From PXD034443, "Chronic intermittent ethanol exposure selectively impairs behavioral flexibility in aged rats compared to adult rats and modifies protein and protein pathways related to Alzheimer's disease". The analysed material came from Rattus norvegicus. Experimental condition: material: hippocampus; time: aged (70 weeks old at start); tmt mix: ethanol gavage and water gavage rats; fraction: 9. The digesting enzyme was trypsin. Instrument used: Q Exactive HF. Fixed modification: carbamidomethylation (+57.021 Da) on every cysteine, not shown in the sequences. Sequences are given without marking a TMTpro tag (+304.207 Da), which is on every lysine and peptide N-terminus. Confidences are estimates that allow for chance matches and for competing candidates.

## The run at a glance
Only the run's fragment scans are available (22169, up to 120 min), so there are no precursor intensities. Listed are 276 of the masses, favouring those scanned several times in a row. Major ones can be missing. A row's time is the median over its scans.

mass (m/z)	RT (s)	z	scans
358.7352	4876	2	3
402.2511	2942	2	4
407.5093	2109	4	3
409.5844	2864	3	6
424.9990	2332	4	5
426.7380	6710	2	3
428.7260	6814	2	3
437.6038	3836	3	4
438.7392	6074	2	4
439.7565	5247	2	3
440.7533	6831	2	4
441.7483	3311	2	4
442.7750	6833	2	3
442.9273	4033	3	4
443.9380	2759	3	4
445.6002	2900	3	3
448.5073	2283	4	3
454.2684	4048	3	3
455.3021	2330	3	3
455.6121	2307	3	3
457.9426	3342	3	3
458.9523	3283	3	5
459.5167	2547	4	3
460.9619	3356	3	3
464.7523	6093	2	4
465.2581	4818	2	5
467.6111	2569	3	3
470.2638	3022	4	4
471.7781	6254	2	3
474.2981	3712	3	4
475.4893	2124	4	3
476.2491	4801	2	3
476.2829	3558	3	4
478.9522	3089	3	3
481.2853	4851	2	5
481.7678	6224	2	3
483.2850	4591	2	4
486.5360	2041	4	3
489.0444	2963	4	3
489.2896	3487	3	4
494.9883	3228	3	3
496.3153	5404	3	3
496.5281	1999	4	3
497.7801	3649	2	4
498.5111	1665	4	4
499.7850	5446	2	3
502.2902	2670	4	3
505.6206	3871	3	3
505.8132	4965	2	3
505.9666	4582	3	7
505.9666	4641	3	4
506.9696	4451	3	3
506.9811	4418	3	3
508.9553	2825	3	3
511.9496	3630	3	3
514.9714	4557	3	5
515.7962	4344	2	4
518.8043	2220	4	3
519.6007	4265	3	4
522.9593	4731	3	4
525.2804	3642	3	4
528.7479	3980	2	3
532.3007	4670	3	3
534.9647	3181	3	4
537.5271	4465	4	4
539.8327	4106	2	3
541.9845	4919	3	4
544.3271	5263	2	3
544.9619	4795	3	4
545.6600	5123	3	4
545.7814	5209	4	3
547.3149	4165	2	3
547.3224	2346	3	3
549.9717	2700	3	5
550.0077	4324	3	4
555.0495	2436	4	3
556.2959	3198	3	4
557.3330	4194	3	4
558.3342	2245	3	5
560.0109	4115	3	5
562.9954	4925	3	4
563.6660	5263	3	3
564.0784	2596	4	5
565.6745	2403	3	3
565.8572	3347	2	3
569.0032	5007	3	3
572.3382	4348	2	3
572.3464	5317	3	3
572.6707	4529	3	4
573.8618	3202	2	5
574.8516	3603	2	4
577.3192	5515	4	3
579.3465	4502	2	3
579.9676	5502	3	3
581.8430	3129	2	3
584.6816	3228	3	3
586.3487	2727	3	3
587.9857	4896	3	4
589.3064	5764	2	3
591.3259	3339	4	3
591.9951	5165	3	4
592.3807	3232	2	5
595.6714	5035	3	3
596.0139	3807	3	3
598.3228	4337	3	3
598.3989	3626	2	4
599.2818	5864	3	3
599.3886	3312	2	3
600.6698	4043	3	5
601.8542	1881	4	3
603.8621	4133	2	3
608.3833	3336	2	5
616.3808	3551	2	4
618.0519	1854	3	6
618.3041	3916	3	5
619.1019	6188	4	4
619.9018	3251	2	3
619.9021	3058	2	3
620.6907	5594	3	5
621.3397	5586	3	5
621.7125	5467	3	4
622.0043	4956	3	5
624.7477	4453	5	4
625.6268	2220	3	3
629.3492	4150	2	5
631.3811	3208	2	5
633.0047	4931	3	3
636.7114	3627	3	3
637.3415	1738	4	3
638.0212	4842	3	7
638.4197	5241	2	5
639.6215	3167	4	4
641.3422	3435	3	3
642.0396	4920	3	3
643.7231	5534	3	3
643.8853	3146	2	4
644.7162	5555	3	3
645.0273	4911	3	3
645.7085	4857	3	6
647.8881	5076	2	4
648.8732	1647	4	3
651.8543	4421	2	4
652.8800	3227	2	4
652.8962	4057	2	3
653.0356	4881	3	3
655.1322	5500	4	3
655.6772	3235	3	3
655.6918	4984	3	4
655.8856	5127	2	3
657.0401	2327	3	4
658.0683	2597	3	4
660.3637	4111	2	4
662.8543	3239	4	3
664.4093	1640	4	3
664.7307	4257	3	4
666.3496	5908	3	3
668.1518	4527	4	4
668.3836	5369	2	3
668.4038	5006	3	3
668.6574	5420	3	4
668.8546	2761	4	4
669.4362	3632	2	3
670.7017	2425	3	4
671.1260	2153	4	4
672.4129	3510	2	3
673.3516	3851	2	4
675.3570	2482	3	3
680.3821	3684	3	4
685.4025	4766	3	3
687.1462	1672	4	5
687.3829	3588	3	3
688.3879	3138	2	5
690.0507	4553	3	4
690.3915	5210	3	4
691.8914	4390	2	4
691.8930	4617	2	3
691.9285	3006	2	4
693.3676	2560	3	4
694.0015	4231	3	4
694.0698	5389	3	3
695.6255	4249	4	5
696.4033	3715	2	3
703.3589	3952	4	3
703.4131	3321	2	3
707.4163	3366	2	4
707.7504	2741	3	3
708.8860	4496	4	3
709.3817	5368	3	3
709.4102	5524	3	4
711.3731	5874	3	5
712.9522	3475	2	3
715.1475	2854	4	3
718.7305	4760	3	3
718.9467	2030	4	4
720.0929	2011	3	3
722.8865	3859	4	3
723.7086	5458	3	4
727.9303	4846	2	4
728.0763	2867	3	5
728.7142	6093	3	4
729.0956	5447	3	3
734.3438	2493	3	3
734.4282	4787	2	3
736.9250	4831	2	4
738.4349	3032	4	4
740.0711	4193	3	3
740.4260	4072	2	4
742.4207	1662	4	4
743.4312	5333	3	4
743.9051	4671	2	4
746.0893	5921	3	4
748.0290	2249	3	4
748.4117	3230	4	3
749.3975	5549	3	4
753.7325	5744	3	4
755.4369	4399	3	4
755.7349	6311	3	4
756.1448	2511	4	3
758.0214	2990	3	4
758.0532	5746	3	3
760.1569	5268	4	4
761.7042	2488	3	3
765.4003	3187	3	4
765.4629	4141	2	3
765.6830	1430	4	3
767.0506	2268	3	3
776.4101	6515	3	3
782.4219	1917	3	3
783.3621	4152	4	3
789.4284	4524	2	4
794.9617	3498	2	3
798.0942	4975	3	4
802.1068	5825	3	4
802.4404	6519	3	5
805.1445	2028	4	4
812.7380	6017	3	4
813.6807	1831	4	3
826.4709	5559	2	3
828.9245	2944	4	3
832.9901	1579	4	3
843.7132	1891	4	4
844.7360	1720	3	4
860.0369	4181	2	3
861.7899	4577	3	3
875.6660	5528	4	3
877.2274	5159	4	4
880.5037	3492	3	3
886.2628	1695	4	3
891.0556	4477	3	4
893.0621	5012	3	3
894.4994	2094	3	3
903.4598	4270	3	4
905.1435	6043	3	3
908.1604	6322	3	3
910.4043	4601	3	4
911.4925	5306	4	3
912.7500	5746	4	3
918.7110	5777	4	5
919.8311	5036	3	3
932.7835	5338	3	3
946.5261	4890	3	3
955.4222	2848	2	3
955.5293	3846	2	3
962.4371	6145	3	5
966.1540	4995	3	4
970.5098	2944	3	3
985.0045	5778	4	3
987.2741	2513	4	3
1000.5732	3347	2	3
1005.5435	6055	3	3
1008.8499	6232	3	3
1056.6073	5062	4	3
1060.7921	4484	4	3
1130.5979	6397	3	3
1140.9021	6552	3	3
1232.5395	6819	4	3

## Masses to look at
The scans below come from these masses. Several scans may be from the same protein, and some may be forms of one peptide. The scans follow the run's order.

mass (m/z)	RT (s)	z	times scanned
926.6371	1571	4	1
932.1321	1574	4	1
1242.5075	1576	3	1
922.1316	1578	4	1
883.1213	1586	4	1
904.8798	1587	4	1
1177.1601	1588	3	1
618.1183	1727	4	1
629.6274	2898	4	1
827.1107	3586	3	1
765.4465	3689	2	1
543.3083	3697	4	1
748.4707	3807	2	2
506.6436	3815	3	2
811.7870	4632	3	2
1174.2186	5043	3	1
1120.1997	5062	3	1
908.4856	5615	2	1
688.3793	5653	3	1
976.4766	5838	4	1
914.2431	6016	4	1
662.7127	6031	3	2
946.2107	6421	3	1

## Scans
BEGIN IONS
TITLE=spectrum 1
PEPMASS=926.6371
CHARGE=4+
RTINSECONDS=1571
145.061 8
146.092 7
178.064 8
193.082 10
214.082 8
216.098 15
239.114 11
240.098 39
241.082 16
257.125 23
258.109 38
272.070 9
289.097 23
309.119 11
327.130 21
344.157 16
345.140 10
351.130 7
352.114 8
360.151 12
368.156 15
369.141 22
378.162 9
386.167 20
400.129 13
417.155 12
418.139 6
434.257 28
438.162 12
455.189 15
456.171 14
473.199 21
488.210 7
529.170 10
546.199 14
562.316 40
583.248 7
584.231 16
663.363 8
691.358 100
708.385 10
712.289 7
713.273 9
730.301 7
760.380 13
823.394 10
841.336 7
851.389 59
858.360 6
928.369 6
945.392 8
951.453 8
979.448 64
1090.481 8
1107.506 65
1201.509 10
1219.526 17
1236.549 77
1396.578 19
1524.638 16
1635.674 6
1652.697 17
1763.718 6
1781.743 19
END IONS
Peak annotations:
- y2, 193.082
- y4, 378.162
- b1, 434.257
- b2, 562.316
- b3, 691.358
- b4, 851.389
- b5, 979.448
- b6, 1107.506
- b7, 1236.549
- b8, 1396.578
- b9, 1524.638
- b10, 1652.697
- b11, 1781.743
- y4-H2O, 360.151
- y5-H2O, 488.210
- b6-NH3, 1090.481
- b7-NH3, 1219.526
- b10-NH3, 1635.674
- b11-H2O, 1763.718
- a3, 663.363
- a4, 823.394
- a5, 951.453
- int(GS), 145.061
- int(SQ), 216.098
- int(QE-H2O), 240.098
- int(QQ), 257.125
- int(QE), 258.109
- int(CQ), 289.097
- int(QES-H2O), 327.130
- int(SQQ), 344.157
- int(QES), 345.140
- int(QQE-H2O), 368.156
- int(QQE), 386.167
- int(QEC-H2O), 400.129
- int(CQQ), 417.155
- int(QEC), 418.139
- int(QQES), 473.199
- int(QECQ), 546.199
First choice: EQECQQECQQESQQESQQESQQEQQGSS
Probability correct: 90%

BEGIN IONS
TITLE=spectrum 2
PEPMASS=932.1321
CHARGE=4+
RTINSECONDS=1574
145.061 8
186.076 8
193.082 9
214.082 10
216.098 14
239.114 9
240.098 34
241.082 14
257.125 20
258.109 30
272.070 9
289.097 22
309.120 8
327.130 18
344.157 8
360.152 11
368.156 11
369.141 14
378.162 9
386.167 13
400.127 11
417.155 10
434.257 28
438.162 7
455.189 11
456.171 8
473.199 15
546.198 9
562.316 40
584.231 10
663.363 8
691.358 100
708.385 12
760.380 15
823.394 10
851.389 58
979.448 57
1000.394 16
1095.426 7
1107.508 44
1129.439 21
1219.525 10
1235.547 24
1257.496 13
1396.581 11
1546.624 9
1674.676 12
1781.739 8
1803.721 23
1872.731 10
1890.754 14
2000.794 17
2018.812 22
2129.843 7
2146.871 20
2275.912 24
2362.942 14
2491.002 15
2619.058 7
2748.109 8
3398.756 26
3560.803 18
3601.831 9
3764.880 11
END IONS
Peak annotations: no ion series assigned
First choice: no confident match

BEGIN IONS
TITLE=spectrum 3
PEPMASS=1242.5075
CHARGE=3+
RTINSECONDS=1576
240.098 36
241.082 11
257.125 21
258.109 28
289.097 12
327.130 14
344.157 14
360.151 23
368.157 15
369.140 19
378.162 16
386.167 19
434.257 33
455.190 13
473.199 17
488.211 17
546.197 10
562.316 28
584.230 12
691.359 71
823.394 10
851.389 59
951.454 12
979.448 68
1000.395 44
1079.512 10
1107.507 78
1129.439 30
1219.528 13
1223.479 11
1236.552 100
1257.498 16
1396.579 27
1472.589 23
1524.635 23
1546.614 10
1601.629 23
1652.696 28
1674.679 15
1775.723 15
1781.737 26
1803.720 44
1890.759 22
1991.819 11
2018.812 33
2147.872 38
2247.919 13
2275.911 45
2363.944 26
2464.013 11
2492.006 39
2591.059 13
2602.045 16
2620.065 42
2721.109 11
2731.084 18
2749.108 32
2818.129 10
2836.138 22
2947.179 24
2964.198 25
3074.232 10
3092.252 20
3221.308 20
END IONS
Relative to scan 1, this peptide measures about 21.98 Da heavier. Recurring here: scan 1's b5, b6, b7, b8, b9, b10, b11 and y4.
Peak annotations:
- y4, 378.162
- y9, 1000.395
- y10, 1129.439
- y11, 1257.498
- y13, 1472.589
- y14, 1601.629
- b1, 434.257
- b2, 562.316
- b3, 691.359
- b4, 851.389
- b5, 979.448
- b6, 1107.507
- b7, 1236.552
- b8, 1396.579
- b9, 1524.635
- b10, 1652.696
- b11, 1781.737
- y4-H2O, 360.151
- y5-H2O, 488.211
- b7-NH3, 1219.528
- a4, 823.394
- a5, 951.454
- a6, 1079.512
- int(QE-H2O), 240.098
- int(QQ), 257.125
- int(QE), 258.109
- int(CQ), 289.097
- int(SQQ), 344.157
- int(QQE-H2O), 368.157
- int(QQE), 386.167
- int(QQES), 473.199
- int(QECQ), 546.197
First choice: EQECQQECQQESQQESQQESQQEQQGSS with a sodium ion in place of a proton (+21.982 Da) (unlocalised)
Probability correct: 90%

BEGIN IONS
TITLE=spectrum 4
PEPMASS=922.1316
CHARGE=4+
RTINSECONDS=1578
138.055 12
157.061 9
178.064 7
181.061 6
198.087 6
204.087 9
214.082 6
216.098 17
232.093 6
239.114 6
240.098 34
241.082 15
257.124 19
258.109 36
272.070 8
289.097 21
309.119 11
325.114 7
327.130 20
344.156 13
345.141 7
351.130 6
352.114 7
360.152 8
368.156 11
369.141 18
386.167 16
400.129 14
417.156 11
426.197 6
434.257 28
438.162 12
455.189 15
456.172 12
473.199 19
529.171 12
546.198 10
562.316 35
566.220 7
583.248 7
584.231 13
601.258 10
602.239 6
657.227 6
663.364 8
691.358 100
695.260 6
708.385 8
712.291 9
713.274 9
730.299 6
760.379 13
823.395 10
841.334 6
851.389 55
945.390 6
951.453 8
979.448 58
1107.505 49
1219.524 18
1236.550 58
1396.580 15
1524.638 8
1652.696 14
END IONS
Peak annotations:
- y3, 232.093
- y4, 360.152
- b1, 434.257
- b2, 562.316
- b3, 691.358
- b4, 851.389
- b5, 979.448
- b6, 1107.505
- b7, 1236.550
- b8, 1396.580
- b9, 1524.638
- b10, 1652.696
- y2-H2O, 157.061
- y3-H2O, 214.082
- b7-NH3, 1219.524
- a3, 663.364
- a4, 823.395
- a5, 951.453
- int(SQ-H2O), 198.087
- int(SQ), 216.098
- int(QE-H2O), 240.098
- int(QQ), 257.124
- int(QE), 258.109
- int(CQ), 289.097
- int(QES-H2O), 327.130
- int(SQQ), 344.156
- int(QES), 345.141
- int(QQE-H2O), 368.156
- int(QQE), 386.167
- int(CQQ), 417.156
- int(QQES), 473.199
- int(QECQ), 546.198
First choice: EQECQQECQQESQQESQQESQQEQQGS[-18.0106]S
Probability correct: 20%
Next best: EQECQQECQQESQQESQQESQQEQQGSS[-18.0106] (20%)
Too few site-determining ions to place the modification firmly.

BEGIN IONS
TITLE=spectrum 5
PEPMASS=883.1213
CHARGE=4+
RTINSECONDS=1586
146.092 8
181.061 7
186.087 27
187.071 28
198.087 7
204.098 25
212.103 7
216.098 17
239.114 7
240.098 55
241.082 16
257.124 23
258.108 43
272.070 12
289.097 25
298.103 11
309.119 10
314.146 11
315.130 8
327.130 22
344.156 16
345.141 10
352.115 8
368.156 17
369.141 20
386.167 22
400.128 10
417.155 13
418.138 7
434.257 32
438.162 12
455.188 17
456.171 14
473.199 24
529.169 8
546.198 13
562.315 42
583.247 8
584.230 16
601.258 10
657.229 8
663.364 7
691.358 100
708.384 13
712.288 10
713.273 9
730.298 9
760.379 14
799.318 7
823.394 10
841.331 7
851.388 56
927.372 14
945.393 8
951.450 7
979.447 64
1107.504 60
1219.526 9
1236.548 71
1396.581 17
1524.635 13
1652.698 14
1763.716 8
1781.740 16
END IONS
Against scan 1, the neutral mass is about 174.06 Da lighter. Shared peaks include scan 1's b4, b5, b6, b7, b8, b9, b10 and b11. Shifted by that mass: that scan's y4 to 204.098 (y2 here).
Peak annotations:
- y2, 204.098
- b1, 434.257
- b2, 562.315
- b3, 691.358
- b4, 851.388
- b5, 979.447
- b6, 1107.504
- b7, 1236.548
- b8, 1396.581
- b9, 1524.635
- b10, 1652.698
- b11, 1781.740
- y2-H2O, 186.087
- y2-NH3, 187.071
- y3-H2O, 314.146
- y3-NH3, 315.130
- b7-NH3, 1219.526
- b11-H2O, 1763.716
- a3, 663.364
- a4, 823.394
- a5, 951.450
- int(SQ-H2O), 198.087
- int(SQ), 216.098
- int(QE-H2O), 240.098
- int(QQ), 257.124
- int(QE), 258.108
- int(CQ), 289.097
- int(QES-H2O), 327.130
- int(SQQ), 344.156
- int(QES), 345.141
- int(QQE-H2O), 368.156
- int(QQE), 386.167
- int(QEC-H2O), 400.128
- int(CQQ), 417.155
- int(QEC), 418.138
- int(QQES), 473.199
- int(QECQ), 546.198
First choice: EQECQQECQQESQQESQQESQQEQQG
Probability correct: 90%

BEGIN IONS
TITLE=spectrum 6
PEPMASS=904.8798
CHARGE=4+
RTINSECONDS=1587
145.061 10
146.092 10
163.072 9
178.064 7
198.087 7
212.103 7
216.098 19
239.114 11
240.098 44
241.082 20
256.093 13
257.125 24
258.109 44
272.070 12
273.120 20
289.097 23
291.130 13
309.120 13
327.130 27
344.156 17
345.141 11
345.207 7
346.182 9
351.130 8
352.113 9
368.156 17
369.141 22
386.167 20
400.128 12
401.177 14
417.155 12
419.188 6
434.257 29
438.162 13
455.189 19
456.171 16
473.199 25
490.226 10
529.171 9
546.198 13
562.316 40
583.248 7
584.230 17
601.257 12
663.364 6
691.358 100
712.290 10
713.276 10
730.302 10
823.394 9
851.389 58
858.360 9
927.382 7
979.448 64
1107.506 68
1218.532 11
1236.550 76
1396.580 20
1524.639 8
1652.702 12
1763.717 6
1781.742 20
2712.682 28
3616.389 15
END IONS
Compared with scan 1, this peptide measures about 87.03 Da lighter. Shared peaks include that scan's b4, b5, b6, b7, b8, b9, b10 and b11. Moved by the same mass: scan 1's y4 to 291.130 (y3 here).
Peak annotations:
- y2, 163.072
- y3, 291.130
- y4, 419.188
- b1, 434.257
- b2, 562.316
- b3, 691.358
- b4, 851.389
- b5, 979.448
- b6, 1107.506
- b7, 1236.550
- b8, 1396.580
- b9, 1524.639
- b10, 1652.702
- b11, 1781.742
- y2-H2O, 145.061
- y3-H2O, 273.120
- y4-H2O, 401.177
- b7-H2O, 1218.532
- b11-H2O, 1763.717
- a3, 663.364
- a4, 823.394
- int(SQ-H2O), 198.087
- int(SQ), 216.098
- int(QE-H2O), 240.098
- int(QQ), 257.125
- int(QE), 258.109
- int(CQ), 289.097
- int(QES-H2O), 327.130
- int(SQQ), 344.156
- int(QES), 345.141
- int(QQE-H2O), 368.156
- int(QQE), 386.167
- int(CQQ), 417.155
- int(QQES), 473.199
- int(QECQ), 546.198
First choice: EQECQQECQQESQQESQQESQQEQQGS
Probability correct: 99%

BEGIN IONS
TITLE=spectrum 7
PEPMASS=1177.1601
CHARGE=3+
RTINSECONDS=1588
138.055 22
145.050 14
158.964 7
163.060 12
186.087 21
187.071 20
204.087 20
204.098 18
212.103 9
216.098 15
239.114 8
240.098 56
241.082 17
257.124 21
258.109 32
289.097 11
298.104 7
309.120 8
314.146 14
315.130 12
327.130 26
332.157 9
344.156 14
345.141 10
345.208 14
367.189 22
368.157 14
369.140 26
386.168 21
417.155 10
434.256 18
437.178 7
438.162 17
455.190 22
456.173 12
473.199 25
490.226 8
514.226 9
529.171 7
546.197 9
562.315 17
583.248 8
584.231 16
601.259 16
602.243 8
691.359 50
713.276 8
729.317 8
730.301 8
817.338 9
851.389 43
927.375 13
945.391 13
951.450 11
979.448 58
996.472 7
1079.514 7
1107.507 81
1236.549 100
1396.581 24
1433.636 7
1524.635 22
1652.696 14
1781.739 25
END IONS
Same neutral mass as scan 5, at another charge and at about the same time. The peaks in common include that scan's b5, b6, b7, b8, b9, b10, b11 and y2.
Peak annotations:
- y2, 204.098
- y3, 332.157
- b1, 434.256
- b2, 562.315
- b3, 691.359
- b4, 851.389
- b5, 979.448
- b6, 1107.507
- b7, 1236.549
- b8, 1396.581
- b9, 1524.635
- b10, 1652.696
- b11, 1781.739
- y2-H2O, 186.087
- y2-NH3, 187.071
- y3-H2O, 314.146
- y3-NH3, 315.130
- a5, 951.450
- a6, 1079.514
- int(SQ), 216.098
- int(QE-H2O), 240.098
- int(QQ), 257.124
- int(QE), 258.109
- int(CQ), 289.097
- int(QES-H2O), 327.130
- int(SQQ), 344.156
- int(QES), 345.141
- int(QQE-H2O), 368.157
- int(QQE), 386.168
- int(CQQ), 417.155
- int(QQES), 473.199
- int(QQEQ), 514.226
- int(QECQ), 546.197
First choice: EQECQQECQQESQQESQQESQQEQQG
Probability correct: 99%

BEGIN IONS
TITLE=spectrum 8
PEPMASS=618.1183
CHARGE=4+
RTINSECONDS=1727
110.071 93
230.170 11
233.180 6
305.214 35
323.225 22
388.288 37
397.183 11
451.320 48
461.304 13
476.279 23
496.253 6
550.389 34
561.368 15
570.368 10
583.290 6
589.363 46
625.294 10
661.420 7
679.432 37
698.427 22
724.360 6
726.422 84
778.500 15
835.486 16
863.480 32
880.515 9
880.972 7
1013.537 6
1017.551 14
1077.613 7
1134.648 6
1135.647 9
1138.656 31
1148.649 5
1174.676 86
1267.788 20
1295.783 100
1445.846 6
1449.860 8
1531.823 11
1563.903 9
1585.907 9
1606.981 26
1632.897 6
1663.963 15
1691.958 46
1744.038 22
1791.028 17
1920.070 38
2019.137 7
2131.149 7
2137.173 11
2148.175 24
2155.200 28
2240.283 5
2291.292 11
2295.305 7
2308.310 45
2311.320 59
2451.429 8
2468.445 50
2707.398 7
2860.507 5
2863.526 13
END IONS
Peak annotations:
- y1, 451.320
- y2, 550.389
- y3, 679.432
- y4, 778.500
- y8, 1077.613
- y9, 1174.676
- y10, 1606.981
- y11, 1744.038
- b2, 476.279
- b3, 589.363
- b4, 726.422
- b5, 863.480
- b6, 1295.783
- b8, 1449.860
- b10, 1563.903
- b11, 1691.958
- b12, 1791.028
- b13, 1920.070
- b14, 2019.137
- y3-H2O, 661.420
- a3, 561.368
- a4, 698.427
- a5, 835.486
- a6, 1267.788
- a11, 1663.963
- int(PGGGQ), 397.183
- int(PGGGQV), 496.253
- int(HK), 570.368
- immonium H, 110.071
- cleaved tag, 305.214
First choice: GNIHHKPGGGQVEVK
Probability correct: 99%

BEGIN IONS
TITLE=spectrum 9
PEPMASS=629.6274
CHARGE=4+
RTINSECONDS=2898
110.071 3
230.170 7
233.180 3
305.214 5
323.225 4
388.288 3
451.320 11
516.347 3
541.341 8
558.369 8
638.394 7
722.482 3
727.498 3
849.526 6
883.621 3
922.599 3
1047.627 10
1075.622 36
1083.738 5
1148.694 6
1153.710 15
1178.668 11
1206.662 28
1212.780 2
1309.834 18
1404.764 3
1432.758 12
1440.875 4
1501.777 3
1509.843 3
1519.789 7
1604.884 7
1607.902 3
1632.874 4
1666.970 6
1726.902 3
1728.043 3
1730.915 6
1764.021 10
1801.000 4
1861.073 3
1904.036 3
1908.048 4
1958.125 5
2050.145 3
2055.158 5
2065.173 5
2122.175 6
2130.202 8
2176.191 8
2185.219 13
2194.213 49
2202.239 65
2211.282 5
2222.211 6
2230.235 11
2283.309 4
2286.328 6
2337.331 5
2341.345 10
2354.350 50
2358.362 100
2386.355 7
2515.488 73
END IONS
Peak annotations:
- y1, 451.320
- y2, 883.621
- y4, 1083.738
- y5, 1212.780
- y6, 1309.834
- y7, 1440.875
- y9, 1666.970
- y10, 1764.021
- y11, 1861.073
- y12, 1958.125
- b2, 558.369
- b5, 849.526
- b7, 1075.622
- b8, 1206.662
- b10, 1432.758
- b11, 1519.789
- b12, 1632.874
- b13, 2065.173
- b2-NH3, 541.341
- b3-NH3, 638.394
- b11-H2O, 1501.777
- a7, 1047.627
- a8, 1178.668
- a10, 1404.764
- a12, 1604.884
- prec, 2515.488
- cleaved tag, 305.214
First choice: PRPPPPEMPESLKK
Probability correct: 99%

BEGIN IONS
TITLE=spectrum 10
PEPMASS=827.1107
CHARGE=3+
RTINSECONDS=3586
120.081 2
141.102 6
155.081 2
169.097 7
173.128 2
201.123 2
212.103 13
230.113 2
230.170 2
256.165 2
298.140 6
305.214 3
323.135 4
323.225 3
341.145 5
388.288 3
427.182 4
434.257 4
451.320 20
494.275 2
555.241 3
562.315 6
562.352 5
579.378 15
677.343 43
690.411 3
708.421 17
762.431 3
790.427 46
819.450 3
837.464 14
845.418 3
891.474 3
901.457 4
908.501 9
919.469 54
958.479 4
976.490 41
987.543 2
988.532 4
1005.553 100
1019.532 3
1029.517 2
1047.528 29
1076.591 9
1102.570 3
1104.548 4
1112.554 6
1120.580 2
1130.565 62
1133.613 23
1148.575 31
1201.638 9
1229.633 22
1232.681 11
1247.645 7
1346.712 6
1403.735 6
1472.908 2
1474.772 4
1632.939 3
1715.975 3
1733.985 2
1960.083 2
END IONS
Peak annotations:
- y1, 451.320
- y2, 579.378
- y3, 708.421
- y4, 837.464
- y5, 908.501
- y6, 1005.553
- y7, 1076.591
- y8, 1133.613
- y9, 1232.681
- b1, 434.257
- b2, 562.315
- b3, 677.343
- b4, 790.427
- b5, 919.469
- b6, 976.490
- b7, 1047.528
- b8, 1148.575
- b9, 1247.645
- b10, 1346.712
- b11, 1403.735
- b12, 1474.772
- y2-NH3, 562.352
- y3-H2O, 690.411
- y4-H2O, 819.450
- y5-NH3, 891.474
- y6-H2O, 987.543
- y6-NH3, 988.532
- y6-H2O²⁺, 494.275
- b5-H2O, 901.457
- b6-H2O, 958.479
- b7-H2O, 1029.517
- b8-H2O, 1130.565
- b9-H2O, 1229.633
- a4, 762.431
- a7, 1019.532
- a8, 1120.580
- int(AP-CO), 141.102
- int(AP), 169.097
- int(TV-CO), 173.128
- int(TV), 201.123
- int(GAT-H2O), 212.103
- int(GAT), 230.113
- int(VVG), 256.165
- int(PAE), 298.140
- int(PAEE), 427.182
- int(PAEEQ), 555.241
- cleaved tag, 305.214
First choice: EQDLEGATVVGAPAEEQK
Probability correct: 99%

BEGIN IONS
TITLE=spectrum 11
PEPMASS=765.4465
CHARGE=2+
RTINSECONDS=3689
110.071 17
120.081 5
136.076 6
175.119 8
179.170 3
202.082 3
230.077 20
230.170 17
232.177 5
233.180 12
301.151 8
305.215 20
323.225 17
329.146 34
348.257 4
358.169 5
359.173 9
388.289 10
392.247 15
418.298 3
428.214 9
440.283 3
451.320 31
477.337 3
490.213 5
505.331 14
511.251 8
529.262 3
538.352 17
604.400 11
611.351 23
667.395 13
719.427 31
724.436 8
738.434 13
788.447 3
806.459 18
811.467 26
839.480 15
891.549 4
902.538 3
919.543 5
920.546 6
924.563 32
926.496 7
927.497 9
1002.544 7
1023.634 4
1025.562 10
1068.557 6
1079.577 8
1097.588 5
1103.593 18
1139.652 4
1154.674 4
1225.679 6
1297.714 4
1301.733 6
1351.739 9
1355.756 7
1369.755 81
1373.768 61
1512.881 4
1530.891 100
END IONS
Peak annotations:
- y1, 451.320
- y2, 611.351
- y3, 724.436
- y4, 811.467
- y5, 926.496
- y6, 1025.562
- b1, 392.247
- b2, 505.331
- b3, 604.400
- b4, 719.427
- b5, 806.459
- b6, 919.543
- b7, 1079.577
- b5-H2O, 788.447
- a2, 477.337
- a6, 891.549
- cleaved tag, 305.215
- y5 13C, 927.497
First choice: SLVDSICK
Probability correct: 99%

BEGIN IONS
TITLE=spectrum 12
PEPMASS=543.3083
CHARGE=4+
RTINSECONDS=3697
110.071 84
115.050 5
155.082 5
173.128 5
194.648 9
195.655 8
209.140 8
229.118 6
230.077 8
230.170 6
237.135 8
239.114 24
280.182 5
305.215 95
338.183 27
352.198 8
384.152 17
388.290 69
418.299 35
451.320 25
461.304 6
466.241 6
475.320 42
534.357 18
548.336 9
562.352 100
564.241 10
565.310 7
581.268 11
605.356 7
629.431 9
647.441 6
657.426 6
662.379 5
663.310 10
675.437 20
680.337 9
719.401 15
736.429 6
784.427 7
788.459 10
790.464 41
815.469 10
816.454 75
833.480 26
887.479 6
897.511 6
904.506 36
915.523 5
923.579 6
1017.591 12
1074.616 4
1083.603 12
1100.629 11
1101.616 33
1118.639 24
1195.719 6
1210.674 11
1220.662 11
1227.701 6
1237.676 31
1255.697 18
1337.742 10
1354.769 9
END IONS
Peak annotations:
- y1, 451.320
- y2, 548.336
- y3, 605.356
- y4, 662.379
- y5, 719.401
- y6, 816.454
- y7, 915.523
- b1, 418.299
- b2, 475.320
- b3, 562.352
- b4, 675.437
- b5, 790.464
- b6, 904.506
- b7, 1017.591
- b8, 1118.639
- b9, 1255.697
- b10, 1354.769
- b4-H2O, 657.426
- b6-NH3, 887.479
- b8-H2O, 1100.629
- b8-NH3, 1101.616
- b9-H2O, 1237.676
- b10-NH3, 1337.742
- a3, 534.357
- a4, 647.441
- a9, 1227.701
- int(GG), 115.050
- int(PG), 155.082
- int(HV-CO), 209.140
- int(LD), 229.118
- int(DN), 230.077
- int(HV), 237.135
- int(TH), 239.114
- int(THV), 338.183
- int(ITH), 352.198
- int(NITH), 466.241
- immonium H, 110.071
- cleaved tag, 305.215
First choice: IGSLDNITHVPGGGN[-17.0265]K
Probability correct: 75%

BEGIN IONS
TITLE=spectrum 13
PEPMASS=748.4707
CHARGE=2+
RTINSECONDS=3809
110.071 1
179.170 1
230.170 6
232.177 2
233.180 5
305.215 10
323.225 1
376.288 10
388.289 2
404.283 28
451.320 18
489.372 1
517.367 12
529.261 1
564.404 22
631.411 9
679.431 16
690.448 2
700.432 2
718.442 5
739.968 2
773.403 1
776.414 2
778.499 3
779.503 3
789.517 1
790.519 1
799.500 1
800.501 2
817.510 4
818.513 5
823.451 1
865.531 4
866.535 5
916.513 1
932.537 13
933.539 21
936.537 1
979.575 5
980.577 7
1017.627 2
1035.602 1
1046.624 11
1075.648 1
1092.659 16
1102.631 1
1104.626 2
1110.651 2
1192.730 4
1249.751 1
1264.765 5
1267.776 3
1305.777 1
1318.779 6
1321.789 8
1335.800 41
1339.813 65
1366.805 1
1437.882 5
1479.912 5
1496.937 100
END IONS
Peak annotations:
- y1, 451.320
- y2, 564.404
- y3, 679.431
- y4, 778.499
- y5, 865.531
- y6, 979.575
- y7, 1092.659
- b1, 404.283
- b2, 517.367
- b3, 631.411
- b4, 718.442
- b5, 817.510
- b6, 932.537
- b4-H2O, 700.432
- b5-H2O, 799.500
- a1, 376.288
- a2, 489.372
- a4, 690.448
- a5, 789.517
- cleaved tag, 305.215
- a5 13C, 790.519
First choice: VINSVDIK
Probability correct: 99%

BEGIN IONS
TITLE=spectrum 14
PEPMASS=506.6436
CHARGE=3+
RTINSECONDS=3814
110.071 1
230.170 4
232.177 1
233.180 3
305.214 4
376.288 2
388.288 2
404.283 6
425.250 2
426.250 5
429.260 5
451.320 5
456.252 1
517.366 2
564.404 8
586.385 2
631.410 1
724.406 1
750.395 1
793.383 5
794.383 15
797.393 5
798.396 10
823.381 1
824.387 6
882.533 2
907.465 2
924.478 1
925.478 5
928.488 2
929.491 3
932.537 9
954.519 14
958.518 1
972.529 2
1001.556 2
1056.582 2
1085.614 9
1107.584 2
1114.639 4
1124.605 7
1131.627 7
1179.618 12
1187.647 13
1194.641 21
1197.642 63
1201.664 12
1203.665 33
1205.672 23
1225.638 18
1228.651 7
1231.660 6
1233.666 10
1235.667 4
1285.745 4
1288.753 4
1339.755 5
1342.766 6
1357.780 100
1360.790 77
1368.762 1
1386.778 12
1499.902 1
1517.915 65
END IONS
Peak annotations:
- y1, 451.320
- y2, 564.404
- y6, 1001.556
- y7, 1114.639
- b1, 404.283
- b2, 517.366
- b3, 631.410
- b6, 954.519
- a1, 376.288
- prec, 1517.915
- cleaved tag, 305.214
First choice: VINSVDIK with a sodium ion in place of a proton (+21.982 Da); the site is not settled
Probability correct: 40%

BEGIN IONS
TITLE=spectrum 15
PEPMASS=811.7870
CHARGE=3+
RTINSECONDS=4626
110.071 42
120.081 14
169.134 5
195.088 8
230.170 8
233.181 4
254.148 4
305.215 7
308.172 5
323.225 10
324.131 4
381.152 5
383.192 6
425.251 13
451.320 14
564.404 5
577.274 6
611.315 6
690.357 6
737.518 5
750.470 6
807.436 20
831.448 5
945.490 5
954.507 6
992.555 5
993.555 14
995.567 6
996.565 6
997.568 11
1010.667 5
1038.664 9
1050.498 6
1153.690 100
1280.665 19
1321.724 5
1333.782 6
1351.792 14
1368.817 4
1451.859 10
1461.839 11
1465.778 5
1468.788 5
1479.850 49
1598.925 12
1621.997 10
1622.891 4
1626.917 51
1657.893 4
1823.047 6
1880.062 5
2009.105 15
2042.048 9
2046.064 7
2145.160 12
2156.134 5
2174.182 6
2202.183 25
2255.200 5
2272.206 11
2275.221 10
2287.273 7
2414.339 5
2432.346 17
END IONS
Peak annotations:
- y4, 425.251
- y6, 611.315
- y8, 807.436
- y9, 954.507
- y12, 1280.665
- b1, 737.518
- b4, 1038.664
- b5, 1153.690
- b7, 1351.792
- b8, 1479.850
- b9, 1626.917
- b11, 1823.047
- b12, 1880.062
- b13, 2009.105
- b7-H2O, 1333.782
- b8-H2O, 1461.839
- a4, 1010.667
- a8, 1451.859
- a9, 1598.925
- int(HG), 195.088
- int(PVG), 254.148
- int(HGI), 308.172
- int(GEH), 324.131
- int(GEHG), 381.152
- int(GLDP), 383.192
- int(PVGEHG), 577.274
- immonium H, 110.071
- immonium F, 120.081
- cleaved tag, 305.215
First choice: KMGLDPTQFPVGEHGIV
Probability correct: 99%

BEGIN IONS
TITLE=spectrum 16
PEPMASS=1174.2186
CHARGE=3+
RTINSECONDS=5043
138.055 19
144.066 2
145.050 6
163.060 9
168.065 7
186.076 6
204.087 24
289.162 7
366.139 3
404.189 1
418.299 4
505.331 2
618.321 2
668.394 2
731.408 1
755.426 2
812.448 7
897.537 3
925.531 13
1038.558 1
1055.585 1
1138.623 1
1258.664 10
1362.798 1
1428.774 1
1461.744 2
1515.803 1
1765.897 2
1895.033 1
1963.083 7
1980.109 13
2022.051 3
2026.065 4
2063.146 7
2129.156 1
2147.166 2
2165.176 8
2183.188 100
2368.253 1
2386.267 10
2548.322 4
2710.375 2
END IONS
Peak annotations:
- y2, 289.162
- y3, 404.189
- y5, 618.321
- y6, 731.408
- y9, 1055.585
- b1, 418.299
- b2, 505.331
- b3, 668.394
- b4, 755.426
- b5, 812.448
- b6, 925.531
- b10, 1362.798
- y9-NH3, 1038.558
- a6, 897.537
- oxonium HexNAc fragment, 138.055
- oxonium HexNAc fragment, 144.066
- oxonium HexNAc-2H2O, 168.065
- oxonium HexNAc-H2O, 186.076
- oxonium HexNAc, 204.087
- oxonium HexHexNAc, 366.139
- Y0, 1980.109
- Y1, 2183.188
- Y2, 2386.267
- Y3, 2548.322
- Y4, 2710.375
First choice: LSYSGIPLN[+1540.5285]LTLDNR
Probability correct: 90%

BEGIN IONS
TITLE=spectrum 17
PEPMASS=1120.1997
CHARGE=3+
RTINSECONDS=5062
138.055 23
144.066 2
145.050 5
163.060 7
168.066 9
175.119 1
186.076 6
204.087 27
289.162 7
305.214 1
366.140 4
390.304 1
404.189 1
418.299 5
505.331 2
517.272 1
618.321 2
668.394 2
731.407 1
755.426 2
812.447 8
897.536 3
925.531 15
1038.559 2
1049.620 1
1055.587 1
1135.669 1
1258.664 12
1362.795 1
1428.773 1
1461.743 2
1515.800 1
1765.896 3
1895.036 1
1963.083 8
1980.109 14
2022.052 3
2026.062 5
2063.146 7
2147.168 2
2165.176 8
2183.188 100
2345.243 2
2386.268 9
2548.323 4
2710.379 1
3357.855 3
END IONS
Peak annotations:
- y1, 175.119
- y2, 289.162
- y3, 404.189
- y4, 517.272
- y5, 618.321
- y6, 731.407
- y9, 1055.587
- b1, 418.299
- b2, 505.331
- b3, 668.394
- b4, 755.426
- b5, 812.447
- b6, 925.531
- b8, 1135.669
- b10, 1362.795
- y9-NH3, 1038.559
- a1, 390.304
- a6, 897.536
- oxonium HexNAc fragment, 138.055
- oxonium HexNAc fragment, 144.066
- oxonium HexNAc-2H2O, 168.066
- oxonium HexNAc-H2O, 186.076
- oxonium HexNAc, 204.087
- oxonium HexHexNAc, 366.140
- Y0, 1980.109
- Y1, 2183.188
- Y2, 2386.268
- Y3, 2548.323
- Y4, 2710.379
- cleaved tag, 305.214
First choice: LSYSGIPLN[+1378.4757]LTLDNR
Probability correct: 90%

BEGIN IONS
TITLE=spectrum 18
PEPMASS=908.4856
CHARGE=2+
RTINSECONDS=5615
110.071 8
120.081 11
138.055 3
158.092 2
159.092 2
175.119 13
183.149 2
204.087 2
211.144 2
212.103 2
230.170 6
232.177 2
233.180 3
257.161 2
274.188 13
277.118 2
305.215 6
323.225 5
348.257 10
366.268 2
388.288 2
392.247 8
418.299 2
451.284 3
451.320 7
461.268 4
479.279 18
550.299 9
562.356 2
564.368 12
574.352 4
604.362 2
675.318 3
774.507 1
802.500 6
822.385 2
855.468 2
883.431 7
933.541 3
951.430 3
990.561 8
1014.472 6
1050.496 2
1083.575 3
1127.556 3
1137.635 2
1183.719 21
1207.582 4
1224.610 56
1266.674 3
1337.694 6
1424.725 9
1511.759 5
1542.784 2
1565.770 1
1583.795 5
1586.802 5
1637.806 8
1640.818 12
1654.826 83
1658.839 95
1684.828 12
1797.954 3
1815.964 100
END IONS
Peak annotations:
- y1, 175.119
- y2, 274.188
- y4, 550.299
- y7, 883.431
- y8, 1014.472
- y9, 1127.556
- y10, 1224.610
- y11, 1337.694
- y12, 1424.725
- b1, 392.247
- b2, 479.279
- b5, 802.500
- b6, 933.541
- b7, 990.561
- b8, 1137.635
- b9, 1266.674
- b11, 1542.784
- y1-NH3, 158.092
- y2-NH3, 257.161
- y10-NH3, 1207.582
- b2-H2O, 461.268
- b3-H2O, 574.352
- a2, 451.284
- a3, 564.368
- a5, 774.507
- prec, 1815.964
- int(PLMGFE), 675.318
- immonium F, 120.081
- cleaved tag, 305.215
First choice: SSIPLMGFEFEVR
Probability correct: 99%

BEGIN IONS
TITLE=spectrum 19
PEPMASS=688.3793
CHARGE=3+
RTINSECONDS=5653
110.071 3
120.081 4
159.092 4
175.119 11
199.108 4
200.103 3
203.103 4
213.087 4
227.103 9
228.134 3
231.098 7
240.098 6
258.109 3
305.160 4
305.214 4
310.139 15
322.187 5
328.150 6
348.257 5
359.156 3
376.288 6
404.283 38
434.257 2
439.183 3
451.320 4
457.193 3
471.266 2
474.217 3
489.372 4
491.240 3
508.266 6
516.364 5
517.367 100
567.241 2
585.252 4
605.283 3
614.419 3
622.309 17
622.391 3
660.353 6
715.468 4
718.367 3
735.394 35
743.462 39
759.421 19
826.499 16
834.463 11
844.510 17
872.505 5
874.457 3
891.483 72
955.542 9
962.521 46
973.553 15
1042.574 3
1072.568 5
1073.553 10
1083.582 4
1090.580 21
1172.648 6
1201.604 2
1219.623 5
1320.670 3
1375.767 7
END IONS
Peak annotations:
- y1, 175.119
- y2, 322.187
- y3, 508.266
- y4, 622.309
- y5, 735.394
- y6, 834.463
- y7, 891.483
- y8, 962.521
- y9, 1090.580
- y10, 1219.623
- y11, 1320.670
- b1, 404.283
- b2, 517.367
- b3, 614.419
- b4, 743.462
- b5, 844.510
- b6, 973.553
- b8, 1172.648
- y2-NH3, 305.160
- y3-NH3, 491.240
- y4-NH3, 605.283
- y5-NH3, 718.367
- y7-NH3, 874.457
- y9-NH3, 1073.553
- y10-H2O, 1201.604
- b5-H2O, 826.499
- b6-H2O, 955.542
- a1, 376.288
- a2, 489.372
- a4, 715.468
- int(PE-CO), 199.108
- int(QA), 200.103
- int(ET-CO), 203.103
- int(ET-H2O), 213.087
- int(PE), 227.103
- int(LN), 228.134
- int(ET), 231.098
- int(EQ-H2O), 240.098
- int(EQ), 258.109
- int(PET-H2O), 310.139
- int(PET), 328.150
- int(TEQ), 359.156
- int(PETE), 457.193
- int(PETEQ), 585.252
- immonium F, 120.081
- immonium W, 159.092
- cleaved tag, 305.214
First choice: VIPETEQAGVLNWFR
Probability correct: 99%

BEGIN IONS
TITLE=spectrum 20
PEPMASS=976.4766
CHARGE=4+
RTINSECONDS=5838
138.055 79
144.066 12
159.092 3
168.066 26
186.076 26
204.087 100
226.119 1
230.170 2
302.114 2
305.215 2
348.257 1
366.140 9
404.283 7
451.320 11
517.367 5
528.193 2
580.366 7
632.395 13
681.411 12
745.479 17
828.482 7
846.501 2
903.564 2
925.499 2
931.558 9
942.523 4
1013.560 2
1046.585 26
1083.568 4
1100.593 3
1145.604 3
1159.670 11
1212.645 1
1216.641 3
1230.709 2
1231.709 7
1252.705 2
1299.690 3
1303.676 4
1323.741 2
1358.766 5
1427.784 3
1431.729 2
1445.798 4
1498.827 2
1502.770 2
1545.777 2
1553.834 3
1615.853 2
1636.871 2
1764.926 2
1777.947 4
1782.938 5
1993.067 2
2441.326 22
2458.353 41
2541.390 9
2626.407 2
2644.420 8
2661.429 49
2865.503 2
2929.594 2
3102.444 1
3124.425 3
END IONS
Peak annotations:
- y1, 451.320
- y2, 580.366
- y3, 681.411
- y4, 828.482
- y5, 942.523
- y6, 1013.560
- y7, 1100.593
- y9, 1299.690
- b1, 404.283
- b2, 517.367
- b3, 632.395
- b4, 745.479
- b5, 931.558
- b6, 1046.585
- b7, 1159.670
- b8, 1230.709
- b9, 1358.766
- b10, 1445.798
- b13, 1777.947
- y5-NH3, 925.499
- y7-NH3, 1083.568
- b10-H2O, 1427.784
- b11-H2O, 1498.827
- a5, 903.564
- oxonium HexNAc fragment, 138.055
- oxonium HexNAc fragment, 144.066
- oxonium HexNAc-2H2O, 168.066
- oxonium HexNAc-H2O, 186.076
- oxonium HexNAc, 204.087
- oxonium HexHexNAc, 366.140
- oxonium Hex2HexNAc, 528.193
- Y0, 2458.353
- Y1, 2661.429
- int(WD), 302.114
- immonium W, 159.092
- cleaved tag, 305.215
First choice: VIDLWDLAQSANFTEK carrying about 1445 Da of N-glycan of unsettled composition
Probability correct: 90%

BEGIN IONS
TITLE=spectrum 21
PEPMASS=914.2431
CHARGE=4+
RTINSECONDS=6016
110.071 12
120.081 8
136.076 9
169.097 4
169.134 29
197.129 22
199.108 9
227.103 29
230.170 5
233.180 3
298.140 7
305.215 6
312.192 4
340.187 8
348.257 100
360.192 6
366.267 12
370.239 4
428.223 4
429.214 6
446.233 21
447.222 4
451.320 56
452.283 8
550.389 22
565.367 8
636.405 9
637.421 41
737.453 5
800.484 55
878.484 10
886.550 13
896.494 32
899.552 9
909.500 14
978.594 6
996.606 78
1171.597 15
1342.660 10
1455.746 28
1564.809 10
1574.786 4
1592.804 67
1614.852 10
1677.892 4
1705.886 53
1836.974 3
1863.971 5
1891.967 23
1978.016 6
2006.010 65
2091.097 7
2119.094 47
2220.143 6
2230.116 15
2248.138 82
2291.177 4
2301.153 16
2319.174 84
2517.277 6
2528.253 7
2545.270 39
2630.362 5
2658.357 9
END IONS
Peak annotations:
- y1, 451.320
- y2, 550.389
- y3, 637.421
- y4, 800.484
- y5, 899.552
- y6, 996.606
- b1, 452.283
- b2, 565.367
- b3, 636.405
- b4, 737.453
- b6, 909.500
- b8, 1171.597
- b10, 1342.660
- b11, 1455.746
- b12, 1592.804
- b13, 1705.886
- b14, 1891.967
- b15, 2006.010
- b16, 2119.094
- b17, 2248.138
- b18, 2319.174
- b20, 2545.270
- b21, 2658.357
- y6-H2O, 978.594
- b12-H2O, 1574.786
- b17-H2O, 2230.116
- b18-H2O, 2301.153
- b20-NH3, 2528.253
- a12, 1564.809
- a13, 1677.892
- a14, 1863.971
- a15, 1978.016
- a16, 2091.097
- a17, 2220.143
- a18, 2291.177
- a20, 2517.277
- a21, 2630.362
- int(AP), 169.097
- int(PV-CO), 169.134
- int(PV), 197.129
- int(PE-CO), 199.108
- int(PE), 227.103
- int(EAP), 298.140
- int(PEI), 340.187
- int(PVY), 360.192
- int(PVYS), 447.222
- immonium H, 110.071
- immonium F, 120.081
- immonium Y, 136.076
- cleaved tag, 305.215
First choice: FLATGDFDGNLHIWNLEAPEIPVYSVK
Probability correct: 99%

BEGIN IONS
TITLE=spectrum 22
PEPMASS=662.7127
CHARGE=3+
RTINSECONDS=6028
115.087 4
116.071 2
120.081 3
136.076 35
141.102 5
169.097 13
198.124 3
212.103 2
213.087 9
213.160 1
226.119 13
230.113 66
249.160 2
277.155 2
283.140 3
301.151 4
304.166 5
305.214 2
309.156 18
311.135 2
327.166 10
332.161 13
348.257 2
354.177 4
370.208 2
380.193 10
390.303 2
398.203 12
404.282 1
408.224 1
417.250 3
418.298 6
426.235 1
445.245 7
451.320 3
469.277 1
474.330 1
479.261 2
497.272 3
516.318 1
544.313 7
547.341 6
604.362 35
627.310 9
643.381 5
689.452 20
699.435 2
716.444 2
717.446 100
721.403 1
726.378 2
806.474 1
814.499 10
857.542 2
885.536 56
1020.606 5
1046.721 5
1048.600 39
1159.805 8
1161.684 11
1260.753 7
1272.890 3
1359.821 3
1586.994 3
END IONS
Peak annotations:
- y2, 230.113
- y3, 301.151
- y6, 627.310
- y7, 726.378
- b1, 418.298
- b2, 547.341
- b3, 604.362
- b4, 717.446
- b5, 814.499
- b6, 885.536
- b7, 1048.600
- b8, 1161.684
- b9, 1260.753
- b10, 1359.821
- y2-H2O, 212.103
- y2-NH3, 213.087
- y3-H2O, 283.140
- b4-H2O, 699.435
- a1, 390.303
- a4, 689.452
- a6, 857.542
- a7, 1020.606
- int(PA-CO), 141.102
- int(PA), 169.097
- int(PQ-CO), 198.124
- int(IV), 213.160
- int(PQ), 226.119
- int(YI-CO), 249.160
- int(YI), 277.155
- int(PQT-H2O), 309.156
- int(PQT), 327.166
- int(PAY), 332.161
- int(PQTA), 398.203
- int(VPQT), 426.235
- int(IPAY), 445.245
- int(PAYIV), 544.313
- int(PAYIVV), 643.381
- immonium Y, 136.076
- cleaved tag, 305.214
First choice: LEGIPAYIVVPQTAPN
Probability correct: 99%

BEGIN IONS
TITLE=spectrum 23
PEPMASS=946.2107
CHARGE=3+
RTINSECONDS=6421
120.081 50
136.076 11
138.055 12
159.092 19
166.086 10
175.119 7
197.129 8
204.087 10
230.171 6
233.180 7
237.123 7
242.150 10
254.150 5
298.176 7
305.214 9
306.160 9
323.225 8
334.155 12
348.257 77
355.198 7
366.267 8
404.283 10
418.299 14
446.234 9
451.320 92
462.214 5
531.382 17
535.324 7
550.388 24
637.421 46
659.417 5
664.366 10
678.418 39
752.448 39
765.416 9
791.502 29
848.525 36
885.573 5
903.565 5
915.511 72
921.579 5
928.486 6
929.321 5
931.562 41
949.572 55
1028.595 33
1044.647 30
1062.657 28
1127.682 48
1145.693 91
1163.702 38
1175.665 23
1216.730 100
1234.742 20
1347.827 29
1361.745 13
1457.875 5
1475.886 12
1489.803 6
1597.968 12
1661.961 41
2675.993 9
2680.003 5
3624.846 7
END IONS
Peak annotations:
- y1, 451.320
- y2, 550.388
- y3, 637.421
- y4, 752.448
- y5, 915.511
- y6, 1028.595
- y7, 1175.665
- y8, 1361.745
- y9, 1489.803
- b1, 418.299
- b2, 531.382
- b3, 678.418
- b4, 791.502
- b5, 848.525
- b6, 949.572
- b7, 1062.657
- b8, 1163.702
- b9, 1234.742
- b10, 1347.827
- b11, 1475.886
- b12, 1661.961
- b6-CH4SO, 885.573
- b6-H2O, 931.562
- b7-H2O, 1044.647
- b8-H2O, 1145.693
- b9-H2O, 1216.730
- b11-H2O, 1457.875
- b12-CH4SO, 1597.968
- a6, 921.579
- int(LQ), 242.150
- int(WF-CO), 306.160
- int(WF), 334.155
- int(QWF), 462.214
- immonium F, 120.081
- immonium Y, 136.076
- immonium W, 159.092
- cleaved tag, 305.214
First choice: IIM[+15.9949]IGTLTALQWFIYDSVK
Probability correct: 99%

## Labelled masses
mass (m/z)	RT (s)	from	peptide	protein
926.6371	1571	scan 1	EQECQQECQQESQQESQQESQQEQQGSS	S100a16
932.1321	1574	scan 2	unknown	-
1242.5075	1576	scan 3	EQECQQECQQESQQESQQESQQEQQGSS with a sodium ion in place of a proton (+21.982 Da); the site is not settled	S100a16
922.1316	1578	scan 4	EQECQQECQQESQQESQQESQQEQQGS[-18.0106]S (only a guess)	S100a16, if the peptide is right
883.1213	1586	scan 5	EQECQQECQQESQQESQQESQQEQQG	S100a16
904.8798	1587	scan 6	EQECQQECQQESQQESQQESQQEQQGS	S100a16
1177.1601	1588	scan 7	EQECQQECQQESQQESQQESQQEQQG	S100a16
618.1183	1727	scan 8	GNIHHKPGGGQVEVK	Mapt
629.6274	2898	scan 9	PRPPPPEMPESLKK	Slc25a3
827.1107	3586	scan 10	EQDLEGATVVGAPAEEQK	Mapt
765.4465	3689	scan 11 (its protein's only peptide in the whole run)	SLVDSICK	Tmem135 (rests on one peptide)
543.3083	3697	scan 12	IGSLDNITHVPGGGN[-17.0265]K (uncertain)	Mapt, if the peptide is right
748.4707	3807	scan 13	VINSVDIK	Wdr1
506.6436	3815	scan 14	VINSVDIK with a sodium ion in place of a proton (+21.982 Da); the site is not settled (only a guess)	Wdr1, if the peptide is right
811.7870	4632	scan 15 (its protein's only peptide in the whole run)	KMGLDPTQFPVGEHGIV	Apip (rests on one peptide)
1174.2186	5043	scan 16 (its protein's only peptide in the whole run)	LSYSGIPLN[+1540.5285]LTLDNR	Gabrb1 (rests on one peptide)
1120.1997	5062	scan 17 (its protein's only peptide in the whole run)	LSYSGIPLN[+1378.4757]LTLDNR	Gabrb1 (rests on one peptide)
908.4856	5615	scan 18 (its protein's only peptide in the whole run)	SSIPLMGFEFEVR	Wdfy2 (rests on one peptide)
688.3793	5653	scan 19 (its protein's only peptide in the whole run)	VIPETEQAGVLNWFR	Mfsd5 (rests on one peptide)
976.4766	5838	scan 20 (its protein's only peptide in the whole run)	VIDLWDLAQSANFTEK, glycosylated (about 1445 Da of glycan, composition uncertain)	Lrpap1 (rests on one peptide)
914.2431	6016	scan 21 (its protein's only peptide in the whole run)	FLATGDFDGNLHIWNLEAPEIPVYSVK	Dnaaf10 (rests on one peptide)
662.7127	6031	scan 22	LEGIPAYIVVPQTAPN	Srr
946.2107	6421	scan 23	IIM[+15.9949]IGTLTALQWFIYDSVK	Slc25a3

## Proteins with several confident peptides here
- Scans 1, 3, 5, 6 and 7: 3 peptides of Protein S100-A16 (S100a16, A6J6N9). These scans cover residues 96-123 of its 123 residues. Scan 4 may belong here too.
- Scans 8 and 10: 2 peptides of Microtubule-associated protein tau (Mapt, P19332). These scans cover residues 311-328 and 637-651 of its 752 residues. Scan 12 may belong here too.
- Scans 9 and 23: 2 peptides of Solute carrier family 25 member 3 (Slc25a3, P16036). These scans cover residues 313-331 and 337-350 of its 356 residues.